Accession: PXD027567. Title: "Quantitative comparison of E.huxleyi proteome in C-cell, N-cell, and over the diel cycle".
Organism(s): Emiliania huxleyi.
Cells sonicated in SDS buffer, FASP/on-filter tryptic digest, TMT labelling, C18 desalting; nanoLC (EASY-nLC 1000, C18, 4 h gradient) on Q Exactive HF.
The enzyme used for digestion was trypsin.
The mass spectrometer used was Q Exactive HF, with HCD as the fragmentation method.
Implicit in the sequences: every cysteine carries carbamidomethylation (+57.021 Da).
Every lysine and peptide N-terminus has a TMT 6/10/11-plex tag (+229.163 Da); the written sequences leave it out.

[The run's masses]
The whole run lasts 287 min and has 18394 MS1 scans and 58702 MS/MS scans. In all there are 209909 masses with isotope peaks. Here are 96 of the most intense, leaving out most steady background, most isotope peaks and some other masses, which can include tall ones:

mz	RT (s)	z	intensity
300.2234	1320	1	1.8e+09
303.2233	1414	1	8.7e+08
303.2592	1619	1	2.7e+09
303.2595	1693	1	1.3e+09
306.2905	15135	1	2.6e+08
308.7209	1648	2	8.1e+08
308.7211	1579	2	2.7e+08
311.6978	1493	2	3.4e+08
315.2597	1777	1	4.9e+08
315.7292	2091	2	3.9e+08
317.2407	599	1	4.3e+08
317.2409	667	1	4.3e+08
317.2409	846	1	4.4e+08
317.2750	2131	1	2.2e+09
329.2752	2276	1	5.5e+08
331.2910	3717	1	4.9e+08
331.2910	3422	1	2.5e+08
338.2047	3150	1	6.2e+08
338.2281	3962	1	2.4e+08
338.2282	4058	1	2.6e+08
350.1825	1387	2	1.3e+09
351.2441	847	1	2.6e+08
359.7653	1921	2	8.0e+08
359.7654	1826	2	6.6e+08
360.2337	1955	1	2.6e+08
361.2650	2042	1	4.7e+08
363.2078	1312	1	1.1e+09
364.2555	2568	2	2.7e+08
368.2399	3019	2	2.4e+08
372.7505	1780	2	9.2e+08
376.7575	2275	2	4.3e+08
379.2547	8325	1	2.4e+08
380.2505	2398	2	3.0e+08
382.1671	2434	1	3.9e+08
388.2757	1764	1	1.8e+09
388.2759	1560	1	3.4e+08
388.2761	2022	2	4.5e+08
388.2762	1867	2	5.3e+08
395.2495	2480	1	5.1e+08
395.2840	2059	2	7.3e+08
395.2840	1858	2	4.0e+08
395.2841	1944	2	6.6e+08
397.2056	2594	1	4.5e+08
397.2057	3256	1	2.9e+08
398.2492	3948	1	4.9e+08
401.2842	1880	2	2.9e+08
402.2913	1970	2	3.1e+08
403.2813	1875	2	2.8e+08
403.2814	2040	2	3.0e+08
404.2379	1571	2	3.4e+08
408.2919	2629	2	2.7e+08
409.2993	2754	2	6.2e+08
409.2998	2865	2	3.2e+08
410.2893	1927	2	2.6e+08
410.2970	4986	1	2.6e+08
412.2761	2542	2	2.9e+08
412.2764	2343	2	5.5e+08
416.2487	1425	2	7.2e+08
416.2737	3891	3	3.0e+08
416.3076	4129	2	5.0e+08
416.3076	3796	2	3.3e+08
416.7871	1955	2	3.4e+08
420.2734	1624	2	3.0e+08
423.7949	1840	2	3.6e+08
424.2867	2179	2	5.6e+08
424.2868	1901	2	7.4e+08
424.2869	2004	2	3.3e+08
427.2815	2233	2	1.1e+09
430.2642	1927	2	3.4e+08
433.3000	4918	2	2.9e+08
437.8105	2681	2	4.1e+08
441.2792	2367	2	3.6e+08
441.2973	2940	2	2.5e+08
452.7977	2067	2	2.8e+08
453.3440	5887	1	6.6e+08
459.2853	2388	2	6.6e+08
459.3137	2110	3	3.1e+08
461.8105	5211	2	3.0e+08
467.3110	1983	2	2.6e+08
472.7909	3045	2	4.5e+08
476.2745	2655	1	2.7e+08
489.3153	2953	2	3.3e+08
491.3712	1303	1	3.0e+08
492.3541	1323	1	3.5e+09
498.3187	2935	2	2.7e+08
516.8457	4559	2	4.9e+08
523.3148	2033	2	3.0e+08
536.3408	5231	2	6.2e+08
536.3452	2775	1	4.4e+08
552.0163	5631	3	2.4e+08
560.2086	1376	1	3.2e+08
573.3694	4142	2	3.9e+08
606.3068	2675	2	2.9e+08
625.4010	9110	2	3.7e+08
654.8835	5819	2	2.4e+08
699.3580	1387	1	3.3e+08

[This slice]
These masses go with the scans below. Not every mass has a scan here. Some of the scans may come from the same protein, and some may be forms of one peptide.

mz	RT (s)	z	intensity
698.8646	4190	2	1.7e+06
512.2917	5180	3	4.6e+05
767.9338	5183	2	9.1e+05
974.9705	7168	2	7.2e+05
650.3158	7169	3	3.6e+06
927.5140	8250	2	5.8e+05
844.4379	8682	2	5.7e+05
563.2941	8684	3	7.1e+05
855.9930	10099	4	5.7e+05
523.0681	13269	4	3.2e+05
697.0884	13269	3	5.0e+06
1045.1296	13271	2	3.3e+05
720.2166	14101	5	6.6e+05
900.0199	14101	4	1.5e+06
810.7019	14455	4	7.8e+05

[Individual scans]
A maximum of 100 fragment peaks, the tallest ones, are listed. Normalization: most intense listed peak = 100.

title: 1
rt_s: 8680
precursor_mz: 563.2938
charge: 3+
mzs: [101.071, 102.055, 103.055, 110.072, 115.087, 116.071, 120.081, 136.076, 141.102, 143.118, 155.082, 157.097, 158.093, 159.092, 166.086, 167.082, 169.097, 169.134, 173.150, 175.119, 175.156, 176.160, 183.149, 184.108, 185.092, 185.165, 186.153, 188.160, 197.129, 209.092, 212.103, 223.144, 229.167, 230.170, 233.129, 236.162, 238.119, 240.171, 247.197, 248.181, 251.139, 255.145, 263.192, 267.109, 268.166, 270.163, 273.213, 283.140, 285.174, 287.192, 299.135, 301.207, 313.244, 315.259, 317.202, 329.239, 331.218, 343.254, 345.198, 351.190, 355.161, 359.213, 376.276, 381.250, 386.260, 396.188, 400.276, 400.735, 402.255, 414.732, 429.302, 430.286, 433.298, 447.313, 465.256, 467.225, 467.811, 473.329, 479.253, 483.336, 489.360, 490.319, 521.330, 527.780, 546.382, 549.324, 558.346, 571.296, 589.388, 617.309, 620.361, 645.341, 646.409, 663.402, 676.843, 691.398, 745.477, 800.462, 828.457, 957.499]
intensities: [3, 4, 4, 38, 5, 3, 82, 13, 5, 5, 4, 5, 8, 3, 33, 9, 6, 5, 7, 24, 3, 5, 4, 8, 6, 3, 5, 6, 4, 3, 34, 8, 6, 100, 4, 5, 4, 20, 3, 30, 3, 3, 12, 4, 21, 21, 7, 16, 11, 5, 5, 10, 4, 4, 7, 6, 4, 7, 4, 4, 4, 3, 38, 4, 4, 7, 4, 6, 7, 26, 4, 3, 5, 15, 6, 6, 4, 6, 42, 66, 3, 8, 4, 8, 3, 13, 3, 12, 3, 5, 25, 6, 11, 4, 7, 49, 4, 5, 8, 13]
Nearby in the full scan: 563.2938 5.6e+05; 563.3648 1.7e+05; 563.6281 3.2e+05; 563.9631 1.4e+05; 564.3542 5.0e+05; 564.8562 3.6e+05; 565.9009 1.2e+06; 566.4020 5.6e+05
Peak annotations: 166.086 [y1]; 301.207 [b1]; 402.255 [b2]; 549.324 [b3]; 620.361 [b4]; 691.398 [b5]; 828.457 [b6]; 414.732 [b6++]; 957.499 [b7]; 479.253 [b7++]; 527.780 [b8++]; 571.296 [b9++]; 676.843 [b11++]; 273.213 [a1]; 521.330 [a3]; 663.402 [a5]; 800.462 [a6]; 283.140 [internal PNA]; 299.135 [internal SPN]; 396.188 [internal PSPN]; 467.225 [internal PSPNA]; 102.055 [Imm-E]; 110.072 [Imm-H]; 120.081 [Imm-F]; 230.170 [tag ion]
ID: ATFAAHEPSPNAVF [0.99]

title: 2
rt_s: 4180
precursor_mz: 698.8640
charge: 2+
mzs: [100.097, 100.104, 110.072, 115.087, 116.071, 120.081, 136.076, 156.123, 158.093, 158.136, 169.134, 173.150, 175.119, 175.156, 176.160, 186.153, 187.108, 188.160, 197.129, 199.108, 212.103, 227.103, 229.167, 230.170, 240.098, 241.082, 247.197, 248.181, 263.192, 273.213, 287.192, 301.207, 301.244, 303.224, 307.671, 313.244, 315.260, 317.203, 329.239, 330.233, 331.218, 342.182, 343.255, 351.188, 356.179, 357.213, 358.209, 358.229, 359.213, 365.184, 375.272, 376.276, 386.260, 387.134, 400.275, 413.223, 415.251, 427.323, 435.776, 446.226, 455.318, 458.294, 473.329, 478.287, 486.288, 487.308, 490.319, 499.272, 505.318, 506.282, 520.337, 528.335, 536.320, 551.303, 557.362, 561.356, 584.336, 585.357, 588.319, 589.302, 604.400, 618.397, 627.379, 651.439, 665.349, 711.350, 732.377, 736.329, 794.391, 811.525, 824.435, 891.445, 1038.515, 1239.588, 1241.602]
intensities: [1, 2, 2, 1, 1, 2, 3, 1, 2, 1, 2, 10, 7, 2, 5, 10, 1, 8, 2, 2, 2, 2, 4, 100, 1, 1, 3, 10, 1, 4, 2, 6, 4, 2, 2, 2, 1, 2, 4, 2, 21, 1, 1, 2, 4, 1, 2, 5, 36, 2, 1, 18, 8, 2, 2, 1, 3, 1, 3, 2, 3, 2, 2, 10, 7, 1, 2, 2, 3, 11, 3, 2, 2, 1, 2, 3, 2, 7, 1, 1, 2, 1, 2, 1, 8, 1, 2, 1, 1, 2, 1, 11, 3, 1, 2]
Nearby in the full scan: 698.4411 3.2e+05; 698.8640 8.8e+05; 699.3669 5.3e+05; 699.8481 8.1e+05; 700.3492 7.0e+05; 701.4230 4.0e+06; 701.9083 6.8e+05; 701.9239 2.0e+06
Peak annotations: 376.276 [y1]; 505.318 [y2]; 665.349 [y3]; 794.391 [y4]; 891.445 [y5]; 446.226 [y5++]; 1038.515 [y6]; 359.213 [b1]; 506.282 [b2]; 732.377 [b4]; 487.308 [y2-H2O]; 331.218 [a1]; 478.287 [a2]; 387.134 [internal PEC]; 120.081 [Imm-F]; 230.170 [tag ion]
ID: EFPECEK [0.99]

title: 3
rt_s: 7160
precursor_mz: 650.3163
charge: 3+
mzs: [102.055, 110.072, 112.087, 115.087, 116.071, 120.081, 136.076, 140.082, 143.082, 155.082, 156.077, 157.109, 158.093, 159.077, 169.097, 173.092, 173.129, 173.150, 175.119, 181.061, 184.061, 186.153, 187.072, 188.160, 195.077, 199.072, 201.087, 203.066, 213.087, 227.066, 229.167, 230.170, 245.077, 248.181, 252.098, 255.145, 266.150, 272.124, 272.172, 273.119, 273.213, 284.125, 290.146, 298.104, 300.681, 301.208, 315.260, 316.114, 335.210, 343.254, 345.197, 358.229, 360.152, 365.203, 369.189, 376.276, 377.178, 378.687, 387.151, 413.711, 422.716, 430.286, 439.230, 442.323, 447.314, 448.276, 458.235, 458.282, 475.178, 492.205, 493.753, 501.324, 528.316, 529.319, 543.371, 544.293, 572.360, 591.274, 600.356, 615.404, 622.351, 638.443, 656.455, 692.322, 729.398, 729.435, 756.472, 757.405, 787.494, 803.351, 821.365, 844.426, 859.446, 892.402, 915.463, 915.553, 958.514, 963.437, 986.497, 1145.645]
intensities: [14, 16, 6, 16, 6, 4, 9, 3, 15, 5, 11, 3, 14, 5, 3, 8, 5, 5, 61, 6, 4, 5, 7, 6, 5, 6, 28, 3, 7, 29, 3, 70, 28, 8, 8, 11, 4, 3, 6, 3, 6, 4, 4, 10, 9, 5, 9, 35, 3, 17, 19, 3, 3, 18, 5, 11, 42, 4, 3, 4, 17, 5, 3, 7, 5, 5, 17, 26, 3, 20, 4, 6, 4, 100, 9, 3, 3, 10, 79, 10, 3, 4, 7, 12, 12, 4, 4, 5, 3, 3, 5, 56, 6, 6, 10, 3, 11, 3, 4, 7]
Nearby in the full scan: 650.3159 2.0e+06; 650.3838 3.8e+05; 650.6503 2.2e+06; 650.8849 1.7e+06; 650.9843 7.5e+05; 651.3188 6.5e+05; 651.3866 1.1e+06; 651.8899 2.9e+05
Peak annotations: 175.119 [y1]; 290.146 [y2]; 377.178 [y3]; 492.205 [y4]; 591.274 [y5]; 692.322 [y6]; 821.365 [y7]; 892.402 [y8]; 963.437 [y9]; 345.197 [b1]; 458.282 [b2]; 529.319 [b3]; 600.356 [b4]; 729.398 [b5]; 844.426 [b6]; 915.463 [b7]; 986.497 [b8]; 157.109 [y1-H2O]; 158.093 [y1-NH3]; 273.119 [y2-NH3]; 360.152 [y3-NH3]; 475.178 [y4-NH3]; 803.351 [y7-H2O]; 430.286 [a2]; 501.324 [a3]; 572.360 [a4]; 115.087 [internal AA-CO]; 143.082 [internal AA]; 159.077 [internal DA-CO]; 173.092 [internal AE-CO]; 187.072 [internal DA]; 201.087 [internal AE]; 203.066 [internal DS]; 227.066 [internal ED-H2O]; 245.077 [internal ED]; 272.124 [internal AAE]; 298.104 [internal AED-H2O]; 316.114 [internal AED]; 387.151 [internal AAED]; 102.055 [Imm-E]; 112.087 [Imm-R-NH3]; 230.170 [tag ion]
ID: DLAAEDAAAAETVDSDR [0.99]

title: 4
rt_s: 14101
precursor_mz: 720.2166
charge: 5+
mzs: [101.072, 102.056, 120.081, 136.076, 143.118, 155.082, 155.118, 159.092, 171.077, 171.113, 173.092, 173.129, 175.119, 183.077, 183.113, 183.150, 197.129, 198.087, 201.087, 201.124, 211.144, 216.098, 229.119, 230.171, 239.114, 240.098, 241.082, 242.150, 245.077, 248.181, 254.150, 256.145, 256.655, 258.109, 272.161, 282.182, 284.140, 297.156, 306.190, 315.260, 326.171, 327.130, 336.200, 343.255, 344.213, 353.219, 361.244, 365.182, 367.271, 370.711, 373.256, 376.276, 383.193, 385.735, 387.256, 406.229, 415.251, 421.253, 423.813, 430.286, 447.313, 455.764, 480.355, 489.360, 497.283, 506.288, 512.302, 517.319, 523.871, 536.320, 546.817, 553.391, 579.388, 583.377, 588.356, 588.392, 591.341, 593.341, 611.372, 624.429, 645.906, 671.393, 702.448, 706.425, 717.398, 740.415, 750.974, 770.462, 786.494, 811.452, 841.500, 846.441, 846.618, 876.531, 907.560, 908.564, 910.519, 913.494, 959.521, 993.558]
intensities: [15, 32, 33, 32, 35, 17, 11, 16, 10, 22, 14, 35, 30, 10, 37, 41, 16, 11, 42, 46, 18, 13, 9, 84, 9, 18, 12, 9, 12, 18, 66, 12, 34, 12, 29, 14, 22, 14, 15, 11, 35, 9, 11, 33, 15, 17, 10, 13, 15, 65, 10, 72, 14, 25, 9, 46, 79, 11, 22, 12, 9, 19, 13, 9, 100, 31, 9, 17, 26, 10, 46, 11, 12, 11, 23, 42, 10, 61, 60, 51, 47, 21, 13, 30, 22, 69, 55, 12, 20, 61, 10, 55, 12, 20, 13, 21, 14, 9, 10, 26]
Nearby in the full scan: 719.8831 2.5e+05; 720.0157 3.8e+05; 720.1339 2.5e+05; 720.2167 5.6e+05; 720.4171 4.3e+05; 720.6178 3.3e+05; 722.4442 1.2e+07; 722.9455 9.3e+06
Peak annotations: 376.276 [y1]; 367.271 [y2++]; 846.618 [y3]; 423.813 [y3++]; 480.355 [y4++]; 523.871 [y5++]; 588.392 [y6++]; 645.906 [y7++]; 702.448 [y8++]; 750.974 [y9++]; 786.494 [y10++]; 344.213 [b1]; 415.251 [b2]; 512.302 [b3]; 611.372 [b4]; 740.415 [b5]; 811.452 [b6]; 910.519 [b7]; 579.388 [y6-H2O++]; 993.558 [b8-H2O]; 387.256 [a2]; 583.377 [a4]; 198.087 [internal SGA-H2O]; 216.098 [internal SGA]; 240.098 [internal GAE-H2O]; 254.150 [internal AVT-H2O]; 258.109 [internal GAE]; 272.161 [internal AVT]; 282.182 [internal APL]; 326.171 [internal PVE]; 102.056 [Imm-E]; 230.171 [tag ion]
ID: NAPVEAVTVAVTVAESGAEAPLDESILKK with an M+1 precursor [0.99]

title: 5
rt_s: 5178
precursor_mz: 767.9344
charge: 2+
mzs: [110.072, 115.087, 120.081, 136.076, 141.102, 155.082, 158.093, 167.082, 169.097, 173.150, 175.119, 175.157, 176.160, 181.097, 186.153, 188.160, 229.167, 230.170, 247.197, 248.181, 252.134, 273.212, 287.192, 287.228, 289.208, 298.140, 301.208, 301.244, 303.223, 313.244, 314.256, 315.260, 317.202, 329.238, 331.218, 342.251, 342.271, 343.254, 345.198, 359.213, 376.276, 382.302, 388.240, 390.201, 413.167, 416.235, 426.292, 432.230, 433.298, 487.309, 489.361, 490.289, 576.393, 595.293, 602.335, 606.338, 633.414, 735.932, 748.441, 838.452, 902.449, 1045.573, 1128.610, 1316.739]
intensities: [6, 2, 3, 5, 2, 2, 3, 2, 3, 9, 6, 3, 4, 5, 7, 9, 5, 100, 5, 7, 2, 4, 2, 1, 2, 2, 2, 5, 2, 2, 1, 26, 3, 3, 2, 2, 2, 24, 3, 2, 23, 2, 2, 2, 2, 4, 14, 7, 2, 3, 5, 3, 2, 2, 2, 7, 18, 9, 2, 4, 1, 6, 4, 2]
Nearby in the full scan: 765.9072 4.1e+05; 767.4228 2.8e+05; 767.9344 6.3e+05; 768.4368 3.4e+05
Peak annotations: 376.276 [y1]; 489.361 [y2]; 576.393 [y3]; 633.414 [y4]; 748.441 [y5]; 1045.573 [y8]; 343.254 [b1]; 490.289 [b2]; 902.449 [b6]; 1128.610 [y9-CH4SO]; 426.292 [b2-CH4SO]; 838.452 [b6-CH4SO]; 315.260 [a1]; 735.932 [precursor-CH4SO++]; 298.140 [internal PAE]; 413.167 [internal PAED]; 230.170 [tag ion]
ID: IM(ox)PAEDGSIK [0.99]

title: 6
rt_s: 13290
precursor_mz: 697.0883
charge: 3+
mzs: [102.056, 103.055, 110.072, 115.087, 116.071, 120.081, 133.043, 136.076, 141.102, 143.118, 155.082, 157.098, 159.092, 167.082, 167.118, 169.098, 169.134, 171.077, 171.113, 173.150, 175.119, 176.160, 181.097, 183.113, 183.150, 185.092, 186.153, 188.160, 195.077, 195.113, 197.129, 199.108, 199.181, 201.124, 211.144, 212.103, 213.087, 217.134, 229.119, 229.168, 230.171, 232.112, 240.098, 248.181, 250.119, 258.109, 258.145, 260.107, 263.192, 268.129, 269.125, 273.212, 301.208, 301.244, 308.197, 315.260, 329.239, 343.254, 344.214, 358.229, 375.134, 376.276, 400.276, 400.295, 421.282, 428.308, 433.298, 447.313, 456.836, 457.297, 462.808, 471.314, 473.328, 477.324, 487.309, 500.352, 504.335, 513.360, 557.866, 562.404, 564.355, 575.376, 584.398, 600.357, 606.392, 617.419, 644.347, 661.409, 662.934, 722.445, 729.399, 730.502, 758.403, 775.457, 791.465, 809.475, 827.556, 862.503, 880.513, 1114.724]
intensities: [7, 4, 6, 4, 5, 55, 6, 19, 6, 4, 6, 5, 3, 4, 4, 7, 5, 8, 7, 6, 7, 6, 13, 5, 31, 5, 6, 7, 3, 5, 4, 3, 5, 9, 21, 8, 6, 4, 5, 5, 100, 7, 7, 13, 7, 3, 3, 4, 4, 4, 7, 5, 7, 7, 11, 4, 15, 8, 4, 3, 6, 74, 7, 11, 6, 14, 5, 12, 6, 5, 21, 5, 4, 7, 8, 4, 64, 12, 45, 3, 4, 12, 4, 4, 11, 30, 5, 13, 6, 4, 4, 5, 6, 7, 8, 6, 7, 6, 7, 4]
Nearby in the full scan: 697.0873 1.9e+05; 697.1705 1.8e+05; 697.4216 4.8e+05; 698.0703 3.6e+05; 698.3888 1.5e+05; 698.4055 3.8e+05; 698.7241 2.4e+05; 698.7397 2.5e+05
Peak annotations: 376.276 [y1]; 447.313 [y2]; 504.335 [y3]; 617.419 [y4]; 730.502 [y5]; 827.556 [y6]; 462.808 [y7++]; 329.239 [b1]; 428.308 [b2]; 575.376 [b3]; 722.445 [b4]; 809.475 [b5]; 880.513 [b6]; 487.309 [y3-NH3]; 791.465 [b5-H2O]; 862.503 [b6-H2O]; 301.244 [a1]; 308.197 [internal PPL]; 421.282 [internal PPLL]; 120.081 [Imm-F]; 230.171 [tag ion]
ID: VVFFSAPTSPPLLGAK [0.99]

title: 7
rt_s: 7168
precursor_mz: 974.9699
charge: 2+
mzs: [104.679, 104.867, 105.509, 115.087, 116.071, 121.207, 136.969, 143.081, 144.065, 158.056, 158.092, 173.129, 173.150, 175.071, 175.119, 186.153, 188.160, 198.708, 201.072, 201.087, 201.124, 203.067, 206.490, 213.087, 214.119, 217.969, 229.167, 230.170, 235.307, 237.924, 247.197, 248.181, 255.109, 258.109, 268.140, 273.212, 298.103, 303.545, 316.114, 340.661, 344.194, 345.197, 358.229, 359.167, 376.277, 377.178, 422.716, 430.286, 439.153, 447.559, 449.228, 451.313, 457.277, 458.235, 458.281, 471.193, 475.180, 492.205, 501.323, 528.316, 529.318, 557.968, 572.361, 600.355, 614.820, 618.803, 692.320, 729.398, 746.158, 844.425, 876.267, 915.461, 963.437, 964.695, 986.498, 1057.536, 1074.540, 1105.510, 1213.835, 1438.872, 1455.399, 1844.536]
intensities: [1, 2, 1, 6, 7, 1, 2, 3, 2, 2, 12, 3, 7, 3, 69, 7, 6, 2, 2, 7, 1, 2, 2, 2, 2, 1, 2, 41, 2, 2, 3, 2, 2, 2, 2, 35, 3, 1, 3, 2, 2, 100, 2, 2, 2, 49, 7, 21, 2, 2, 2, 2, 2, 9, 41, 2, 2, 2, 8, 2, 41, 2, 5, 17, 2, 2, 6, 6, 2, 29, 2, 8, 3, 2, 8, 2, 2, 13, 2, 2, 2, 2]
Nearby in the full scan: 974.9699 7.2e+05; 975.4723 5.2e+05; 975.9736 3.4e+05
The same neutral mass as scan 3, at another charge and at about the same time. Shared peaks include scan 3's b6, b7, b8, y1, y3, y4, y6 and y9.
Peak annotations: 175.119 [y1]; 377.178 [y3]; 492.205 [y4]; 692.320 [y6]; 963.437 [y9]; 1105.510 [y11]; 345.197 [b1]; 458.281 [b2]; 529.318 [b3]; 600.355 [b4]; 729.398 [b5]; 844.425 [b6]; 915.461 [b7]; 986.498 [b8]; 1057.536 [b9]; 158.092 [y1-NH3]; 359.167 [y3-H2O]; 475.180 [y4-NH3]; 430.286 [a2]; 501.323 [a3]; 572.361 [a4]; 115.087 [internal AA-CO]; 143.081 [internal AA]; 173.129 [internal TV-CO]; 175.071 [internal DS-CO]; 201.087 [internal AE]; 201.124 [internal TV]; 203.067 [internal DS]; 214.119 [internal AAA]; 258.109 [internal DAA]; 298.103 [internal AED-H2O]; 316.114 [internal AED]; 230.170 [tag ion]
ID: DLAAEDAAAAETVDSDR [0.99]

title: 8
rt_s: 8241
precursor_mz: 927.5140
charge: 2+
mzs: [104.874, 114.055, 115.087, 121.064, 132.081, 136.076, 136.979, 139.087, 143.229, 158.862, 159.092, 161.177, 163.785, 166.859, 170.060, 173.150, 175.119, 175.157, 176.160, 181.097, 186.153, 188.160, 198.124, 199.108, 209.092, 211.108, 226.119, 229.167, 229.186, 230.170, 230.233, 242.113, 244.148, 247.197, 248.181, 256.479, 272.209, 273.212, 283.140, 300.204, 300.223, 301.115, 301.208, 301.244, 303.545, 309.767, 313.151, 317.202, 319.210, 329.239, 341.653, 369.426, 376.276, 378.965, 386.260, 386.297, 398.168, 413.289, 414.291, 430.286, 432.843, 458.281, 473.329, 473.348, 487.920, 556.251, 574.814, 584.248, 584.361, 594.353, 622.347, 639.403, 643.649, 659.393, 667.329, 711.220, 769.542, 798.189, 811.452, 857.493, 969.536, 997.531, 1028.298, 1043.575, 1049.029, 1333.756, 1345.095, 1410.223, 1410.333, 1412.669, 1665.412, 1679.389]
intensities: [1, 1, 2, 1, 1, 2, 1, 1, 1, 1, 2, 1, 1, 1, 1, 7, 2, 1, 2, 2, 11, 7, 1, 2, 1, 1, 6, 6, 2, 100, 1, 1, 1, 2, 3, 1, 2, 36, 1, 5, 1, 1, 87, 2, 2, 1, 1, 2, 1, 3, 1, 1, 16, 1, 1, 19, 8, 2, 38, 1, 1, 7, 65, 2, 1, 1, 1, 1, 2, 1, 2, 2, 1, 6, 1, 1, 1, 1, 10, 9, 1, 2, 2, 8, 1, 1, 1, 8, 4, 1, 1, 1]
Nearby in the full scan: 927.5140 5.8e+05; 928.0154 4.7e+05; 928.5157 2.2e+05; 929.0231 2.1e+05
Peak annotations: none made
ID: no reliable match

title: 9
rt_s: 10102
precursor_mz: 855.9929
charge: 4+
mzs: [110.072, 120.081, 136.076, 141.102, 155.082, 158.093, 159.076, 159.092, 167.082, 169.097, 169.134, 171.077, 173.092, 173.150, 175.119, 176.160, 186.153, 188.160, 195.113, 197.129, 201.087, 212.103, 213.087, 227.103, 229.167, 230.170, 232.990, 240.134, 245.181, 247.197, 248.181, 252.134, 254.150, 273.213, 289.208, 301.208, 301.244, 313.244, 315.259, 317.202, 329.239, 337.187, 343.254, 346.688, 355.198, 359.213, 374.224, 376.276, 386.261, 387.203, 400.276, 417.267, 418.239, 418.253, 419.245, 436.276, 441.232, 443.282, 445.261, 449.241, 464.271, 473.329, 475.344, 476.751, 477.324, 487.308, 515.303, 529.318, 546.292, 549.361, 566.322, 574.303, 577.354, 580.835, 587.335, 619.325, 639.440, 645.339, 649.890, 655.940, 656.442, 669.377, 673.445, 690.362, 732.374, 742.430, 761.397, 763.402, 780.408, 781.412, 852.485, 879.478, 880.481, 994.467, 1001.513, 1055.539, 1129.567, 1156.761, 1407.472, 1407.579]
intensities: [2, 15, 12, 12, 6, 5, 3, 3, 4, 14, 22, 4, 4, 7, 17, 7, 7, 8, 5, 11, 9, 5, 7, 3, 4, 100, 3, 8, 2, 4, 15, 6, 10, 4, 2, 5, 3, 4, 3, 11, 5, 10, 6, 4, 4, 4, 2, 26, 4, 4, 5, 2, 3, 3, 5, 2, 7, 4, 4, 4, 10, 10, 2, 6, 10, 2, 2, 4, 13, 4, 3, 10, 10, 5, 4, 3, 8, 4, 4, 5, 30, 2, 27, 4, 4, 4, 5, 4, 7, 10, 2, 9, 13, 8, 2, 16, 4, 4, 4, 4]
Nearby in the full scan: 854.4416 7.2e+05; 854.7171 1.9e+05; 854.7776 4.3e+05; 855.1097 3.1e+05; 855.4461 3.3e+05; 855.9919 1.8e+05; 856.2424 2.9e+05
Peak annotations: 376.276 [y1]; 477.324 [y2]; 673.445 [y4]; 656.442 [y8++]; 317.202 [b1]; 374.224 [b2]; 445.261 [b3]; 574.303 [b4]; 645.339 [b5]; 732.374 [b6]; 994.467 [b8]; 1055.539 [b16++]; 289.208 [a1]; 417.267 [a3]; 587.335 [internal KND]; 639.440 [internal PALK]; 120.081 [Imm-F]; 230.170 [tag ion]
ID: SGAEASFDETSVIKNDPALKPVTK [0.90]

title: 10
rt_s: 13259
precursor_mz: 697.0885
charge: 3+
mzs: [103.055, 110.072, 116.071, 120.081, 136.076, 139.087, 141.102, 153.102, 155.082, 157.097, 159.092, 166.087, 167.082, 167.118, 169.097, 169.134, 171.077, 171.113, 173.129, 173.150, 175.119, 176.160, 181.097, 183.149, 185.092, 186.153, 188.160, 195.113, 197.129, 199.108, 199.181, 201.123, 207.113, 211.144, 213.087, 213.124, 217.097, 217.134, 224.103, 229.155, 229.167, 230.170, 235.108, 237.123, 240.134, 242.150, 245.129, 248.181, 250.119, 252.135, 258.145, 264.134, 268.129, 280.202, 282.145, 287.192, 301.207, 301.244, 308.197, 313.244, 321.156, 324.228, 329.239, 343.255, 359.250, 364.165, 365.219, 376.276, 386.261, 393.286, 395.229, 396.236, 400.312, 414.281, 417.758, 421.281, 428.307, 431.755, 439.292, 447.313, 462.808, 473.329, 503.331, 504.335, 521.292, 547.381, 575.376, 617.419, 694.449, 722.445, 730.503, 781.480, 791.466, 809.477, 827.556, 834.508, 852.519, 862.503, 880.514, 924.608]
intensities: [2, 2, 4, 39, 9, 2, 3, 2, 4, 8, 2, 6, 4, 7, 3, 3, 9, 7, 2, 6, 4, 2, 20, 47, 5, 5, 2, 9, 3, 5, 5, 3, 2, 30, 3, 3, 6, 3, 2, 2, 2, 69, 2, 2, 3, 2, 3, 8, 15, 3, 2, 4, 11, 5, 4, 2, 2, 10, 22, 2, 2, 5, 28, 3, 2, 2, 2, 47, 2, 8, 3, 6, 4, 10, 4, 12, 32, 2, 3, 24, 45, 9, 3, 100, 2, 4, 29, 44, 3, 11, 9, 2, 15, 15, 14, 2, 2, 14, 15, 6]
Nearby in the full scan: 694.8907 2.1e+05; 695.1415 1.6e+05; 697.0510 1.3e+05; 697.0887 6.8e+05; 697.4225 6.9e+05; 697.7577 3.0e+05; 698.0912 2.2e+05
The same precursor as scan 6. The peaks in common include scan 6's b6, y1, y2, y3, y4, y5, y6 and y7++.
Peak annotations: 376.276 [y1]; 447.313 [y2]; 504.335 [y3]; 617.419 [y4]; 730.503 [y5]; 827.556 [y6]; 414.281 [y6++]; 924.608 [y7]; 462.808 [y7++]; 329.239 [b1]; 428.307 [b2]; 575.376 [b3]; 722.445 [b4]; 809.477 [b5]; 880.514 [b6]; 359.250 [y1-NH3]; 791.466 [b5-H2O]; 862.503 [b6-H2O]; 301.244 [a1]; 400.312 [a2]; 547.381 [a3]; 694.449 [a4]; 781.480 [a5]; 852.519 [a6]; 141.102 [internal AP-CO]; 157.097 [internal SP-CO]; 167.082 [internal SP-H2O]; 167.118 [internal PP-CO]; 169.097 [internal AP]; 171.113 [internal LG]; 181.097 [internal PT-H2O]; 183.149 [internal PL-CO]; 185.092 [internal SP]; 195.113 [internal PP]; 199.108 [internal PT]; 207.113 [internal FS-CO]; 211.144 [internal PL]; 217.097 [internal FS-H2O]; 235.108 [internal FS]; 242.150 [internal LGA]; 264.134 [internal SPP-H2O]; 282.145 [internal SPP]; 308.197 [internal PPL]; 324.228 [internal PLL]; 395.229 [internal SPPL]; 421.281 [internal PPLL]; 120.081 [Imm-F]; 230.170 [tag ion]
ID: VVFFSAPTSPPLLGAK [0.99]

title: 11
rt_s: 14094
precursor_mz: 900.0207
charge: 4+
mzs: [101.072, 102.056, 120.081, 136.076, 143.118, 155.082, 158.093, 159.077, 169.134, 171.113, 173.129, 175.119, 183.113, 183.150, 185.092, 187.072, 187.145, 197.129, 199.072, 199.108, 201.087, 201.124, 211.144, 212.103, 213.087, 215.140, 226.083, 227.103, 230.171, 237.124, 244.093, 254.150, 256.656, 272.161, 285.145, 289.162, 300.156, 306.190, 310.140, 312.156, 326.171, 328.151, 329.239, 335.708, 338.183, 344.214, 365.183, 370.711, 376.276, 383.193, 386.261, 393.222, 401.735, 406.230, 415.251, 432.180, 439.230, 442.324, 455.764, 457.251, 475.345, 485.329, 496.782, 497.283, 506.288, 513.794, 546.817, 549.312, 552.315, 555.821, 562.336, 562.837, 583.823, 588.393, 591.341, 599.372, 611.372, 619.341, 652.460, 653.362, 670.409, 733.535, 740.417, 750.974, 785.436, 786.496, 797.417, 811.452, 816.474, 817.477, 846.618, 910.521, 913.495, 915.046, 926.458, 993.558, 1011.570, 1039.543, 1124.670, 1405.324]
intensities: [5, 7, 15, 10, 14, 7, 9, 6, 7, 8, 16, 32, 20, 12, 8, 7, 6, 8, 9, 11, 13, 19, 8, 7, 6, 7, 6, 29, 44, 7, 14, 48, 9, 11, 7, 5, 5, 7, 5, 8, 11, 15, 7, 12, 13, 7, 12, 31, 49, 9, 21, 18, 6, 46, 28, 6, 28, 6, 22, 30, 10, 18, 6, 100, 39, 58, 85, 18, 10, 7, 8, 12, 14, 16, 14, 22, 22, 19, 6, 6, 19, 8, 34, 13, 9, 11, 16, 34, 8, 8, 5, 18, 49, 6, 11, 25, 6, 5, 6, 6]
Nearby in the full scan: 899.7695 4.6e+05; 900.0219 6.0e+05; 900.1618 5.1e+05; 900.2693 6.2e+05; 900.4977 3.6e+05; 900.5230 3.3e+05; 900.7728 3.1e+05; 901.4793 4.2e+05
Peak annotations: 376.276 [y1]; 733.535 [y2]; 846.618 [y3]; 588.393 [y6++]; 750.974 [y9++]; 786.496 [y10++]; 915.046 [y13++]; 344.214 [b1]; 415.251 [b2]; 611.372 [b4]; 740.417 [b5]; 811.452 [b6]; 910.521 [b7]; 1011.570 [b8]; 993.558 [b8-H2O]; 102.056 [Imm-E]; 230.171 [tag ion]
ID: NAPVEAVTVAVTVAESGAEAPLDESILKK with an M+1 precursor [0.99]

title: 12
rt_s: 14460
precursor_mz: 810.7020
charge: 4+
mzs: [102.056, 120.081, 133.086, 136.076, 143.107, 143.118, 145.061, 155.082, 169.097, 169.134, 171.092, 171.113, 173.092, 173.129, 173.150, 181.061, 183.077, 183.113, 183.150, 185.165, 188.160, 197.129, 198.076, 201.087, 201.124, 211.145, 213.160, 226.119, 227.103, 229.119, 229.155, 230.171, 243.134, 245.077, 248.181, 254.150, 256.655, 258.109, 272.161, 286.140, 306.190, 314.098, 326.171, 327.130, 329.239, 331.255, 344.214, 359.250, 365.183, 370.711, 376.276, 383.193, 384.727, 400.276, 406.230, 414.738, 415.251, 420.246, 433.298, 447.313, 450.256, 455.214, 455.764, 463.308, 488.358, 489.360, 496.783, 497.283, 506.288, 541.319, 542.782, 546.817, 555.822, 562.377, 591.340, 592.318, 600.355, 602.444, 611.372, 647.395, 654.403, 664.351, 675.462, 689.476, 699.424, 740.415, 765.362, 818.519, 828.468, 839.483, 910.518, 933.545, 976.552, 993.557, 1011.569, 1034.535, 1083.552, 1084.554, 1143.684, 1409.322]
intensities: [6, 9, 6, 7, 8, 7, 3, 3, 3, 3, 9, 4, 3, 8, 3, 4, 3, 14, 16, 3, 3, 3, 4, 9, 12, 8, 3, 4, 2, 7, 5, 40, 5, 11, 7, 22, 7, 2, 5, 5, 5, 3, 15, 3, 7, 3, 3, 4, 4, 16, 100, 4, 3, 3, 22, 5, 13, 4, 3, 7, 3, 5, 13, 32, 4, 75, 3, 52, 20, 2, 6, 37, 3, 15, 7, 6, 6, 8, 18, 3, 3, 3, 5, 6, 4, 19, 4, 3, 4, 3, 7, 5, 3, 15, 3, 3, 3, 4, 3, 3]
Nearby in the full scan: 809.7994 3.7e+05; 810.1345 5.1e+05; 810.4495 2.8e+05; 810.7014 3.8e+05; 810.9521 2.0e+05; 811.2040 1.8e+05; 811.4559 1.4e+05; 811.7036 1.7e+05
Peak annotations: 376.276 [y1]; 489.360 [y2]; 602.444 [y3]; 689.476 [y4]; 818.519 [y5]; 933.545 [y6]; 1143.684 [y8]; 344.214 [b1]; 415.251 [b2]; 611.372 [b4]; 740.415 [b5]; 910.518 [b7]; 1011.569 [b8]; 359.250 [y1-NH3]; 993.557 [b8-H2O]; 254.150 [internal AVT-H2O]; 258.109 [internal GAE]; 272.161 [internal AVT]; 326.171 [internal PVE]; 455.214 [internal PLDE]; 102.056 [Imm-E]; 230.171 [tag ion]
ID: NAPVEAVTVAVTVAESGAEAPLDESILK with an M+1 precursor [0.90]

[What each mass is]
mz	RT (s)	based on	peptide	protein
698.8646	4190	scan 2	EFPECEK	Uncharacterized protein (R1DU79)
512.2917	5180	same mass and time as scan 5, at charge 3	IM(ox)PAEDGSIK	Uncharacterized protein (R1DU79)
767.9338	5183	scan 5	IM(ox)PAEDGSIK	Uncharacterized protein (R1DU79)
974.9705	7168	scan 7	DLAAEDAAAAETVDSDR	Uncharacterized protein (R1DU79)
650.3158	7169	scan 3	DLAAEDAAAAETVDSDR	Uncharacterized protein (R1DU79)
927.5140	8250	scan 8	not assigned	-
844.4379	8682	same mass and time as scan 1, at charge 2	ATFAAHEPSPNAVF	Uncharacterized protein (R1DU79)
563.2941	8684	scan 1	ATFAAHEPSPNAVF	Uncharacterized protein (R1DU79)
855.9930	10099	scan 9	SGAEASFDETSVIKNDPALKPVTK	Uncharacterized protein (R1DU79)
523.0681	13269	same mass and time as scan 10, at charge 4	VVFFSAPTSPPLLGAK	Uncharacterized protein (R1DU79)
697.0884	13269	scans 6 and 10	VVFFSAPTSPPLLGAK	Uncharacterized protein (R1DU79)
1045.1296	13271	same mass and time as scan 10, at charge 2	VVFFSAPTSPPLLGAK	Uncharacterized protein (R1DU79)
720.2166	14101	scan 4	NAPVEAVTVAVTVAESGAEAPLDESILKK with an M+1 precursor	Uncharacterized protein (R1DU79)
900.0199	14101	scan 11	NAPVEAVTVAVTVAESGAEAPLDESILKK with an M+1 precursor	Uncharacterized protein (R1DU79)
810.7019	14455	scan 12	NAPVEAVTVAVTVAESGAEAPLDESILK with an M+1 precursor	Uncharacterized protein (R1DU79)

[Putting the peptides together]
- Scans 1, 2, 3, 4, 5, 6, 7, 9, 10, 11 and 12: 8 peptides of Uncharacterized protein (EMIHUDRAFT_446899, R1DU79). These scans cover residues 12-37, 44-89, 92-105, 136-159 and 208-214 of its 234 residues.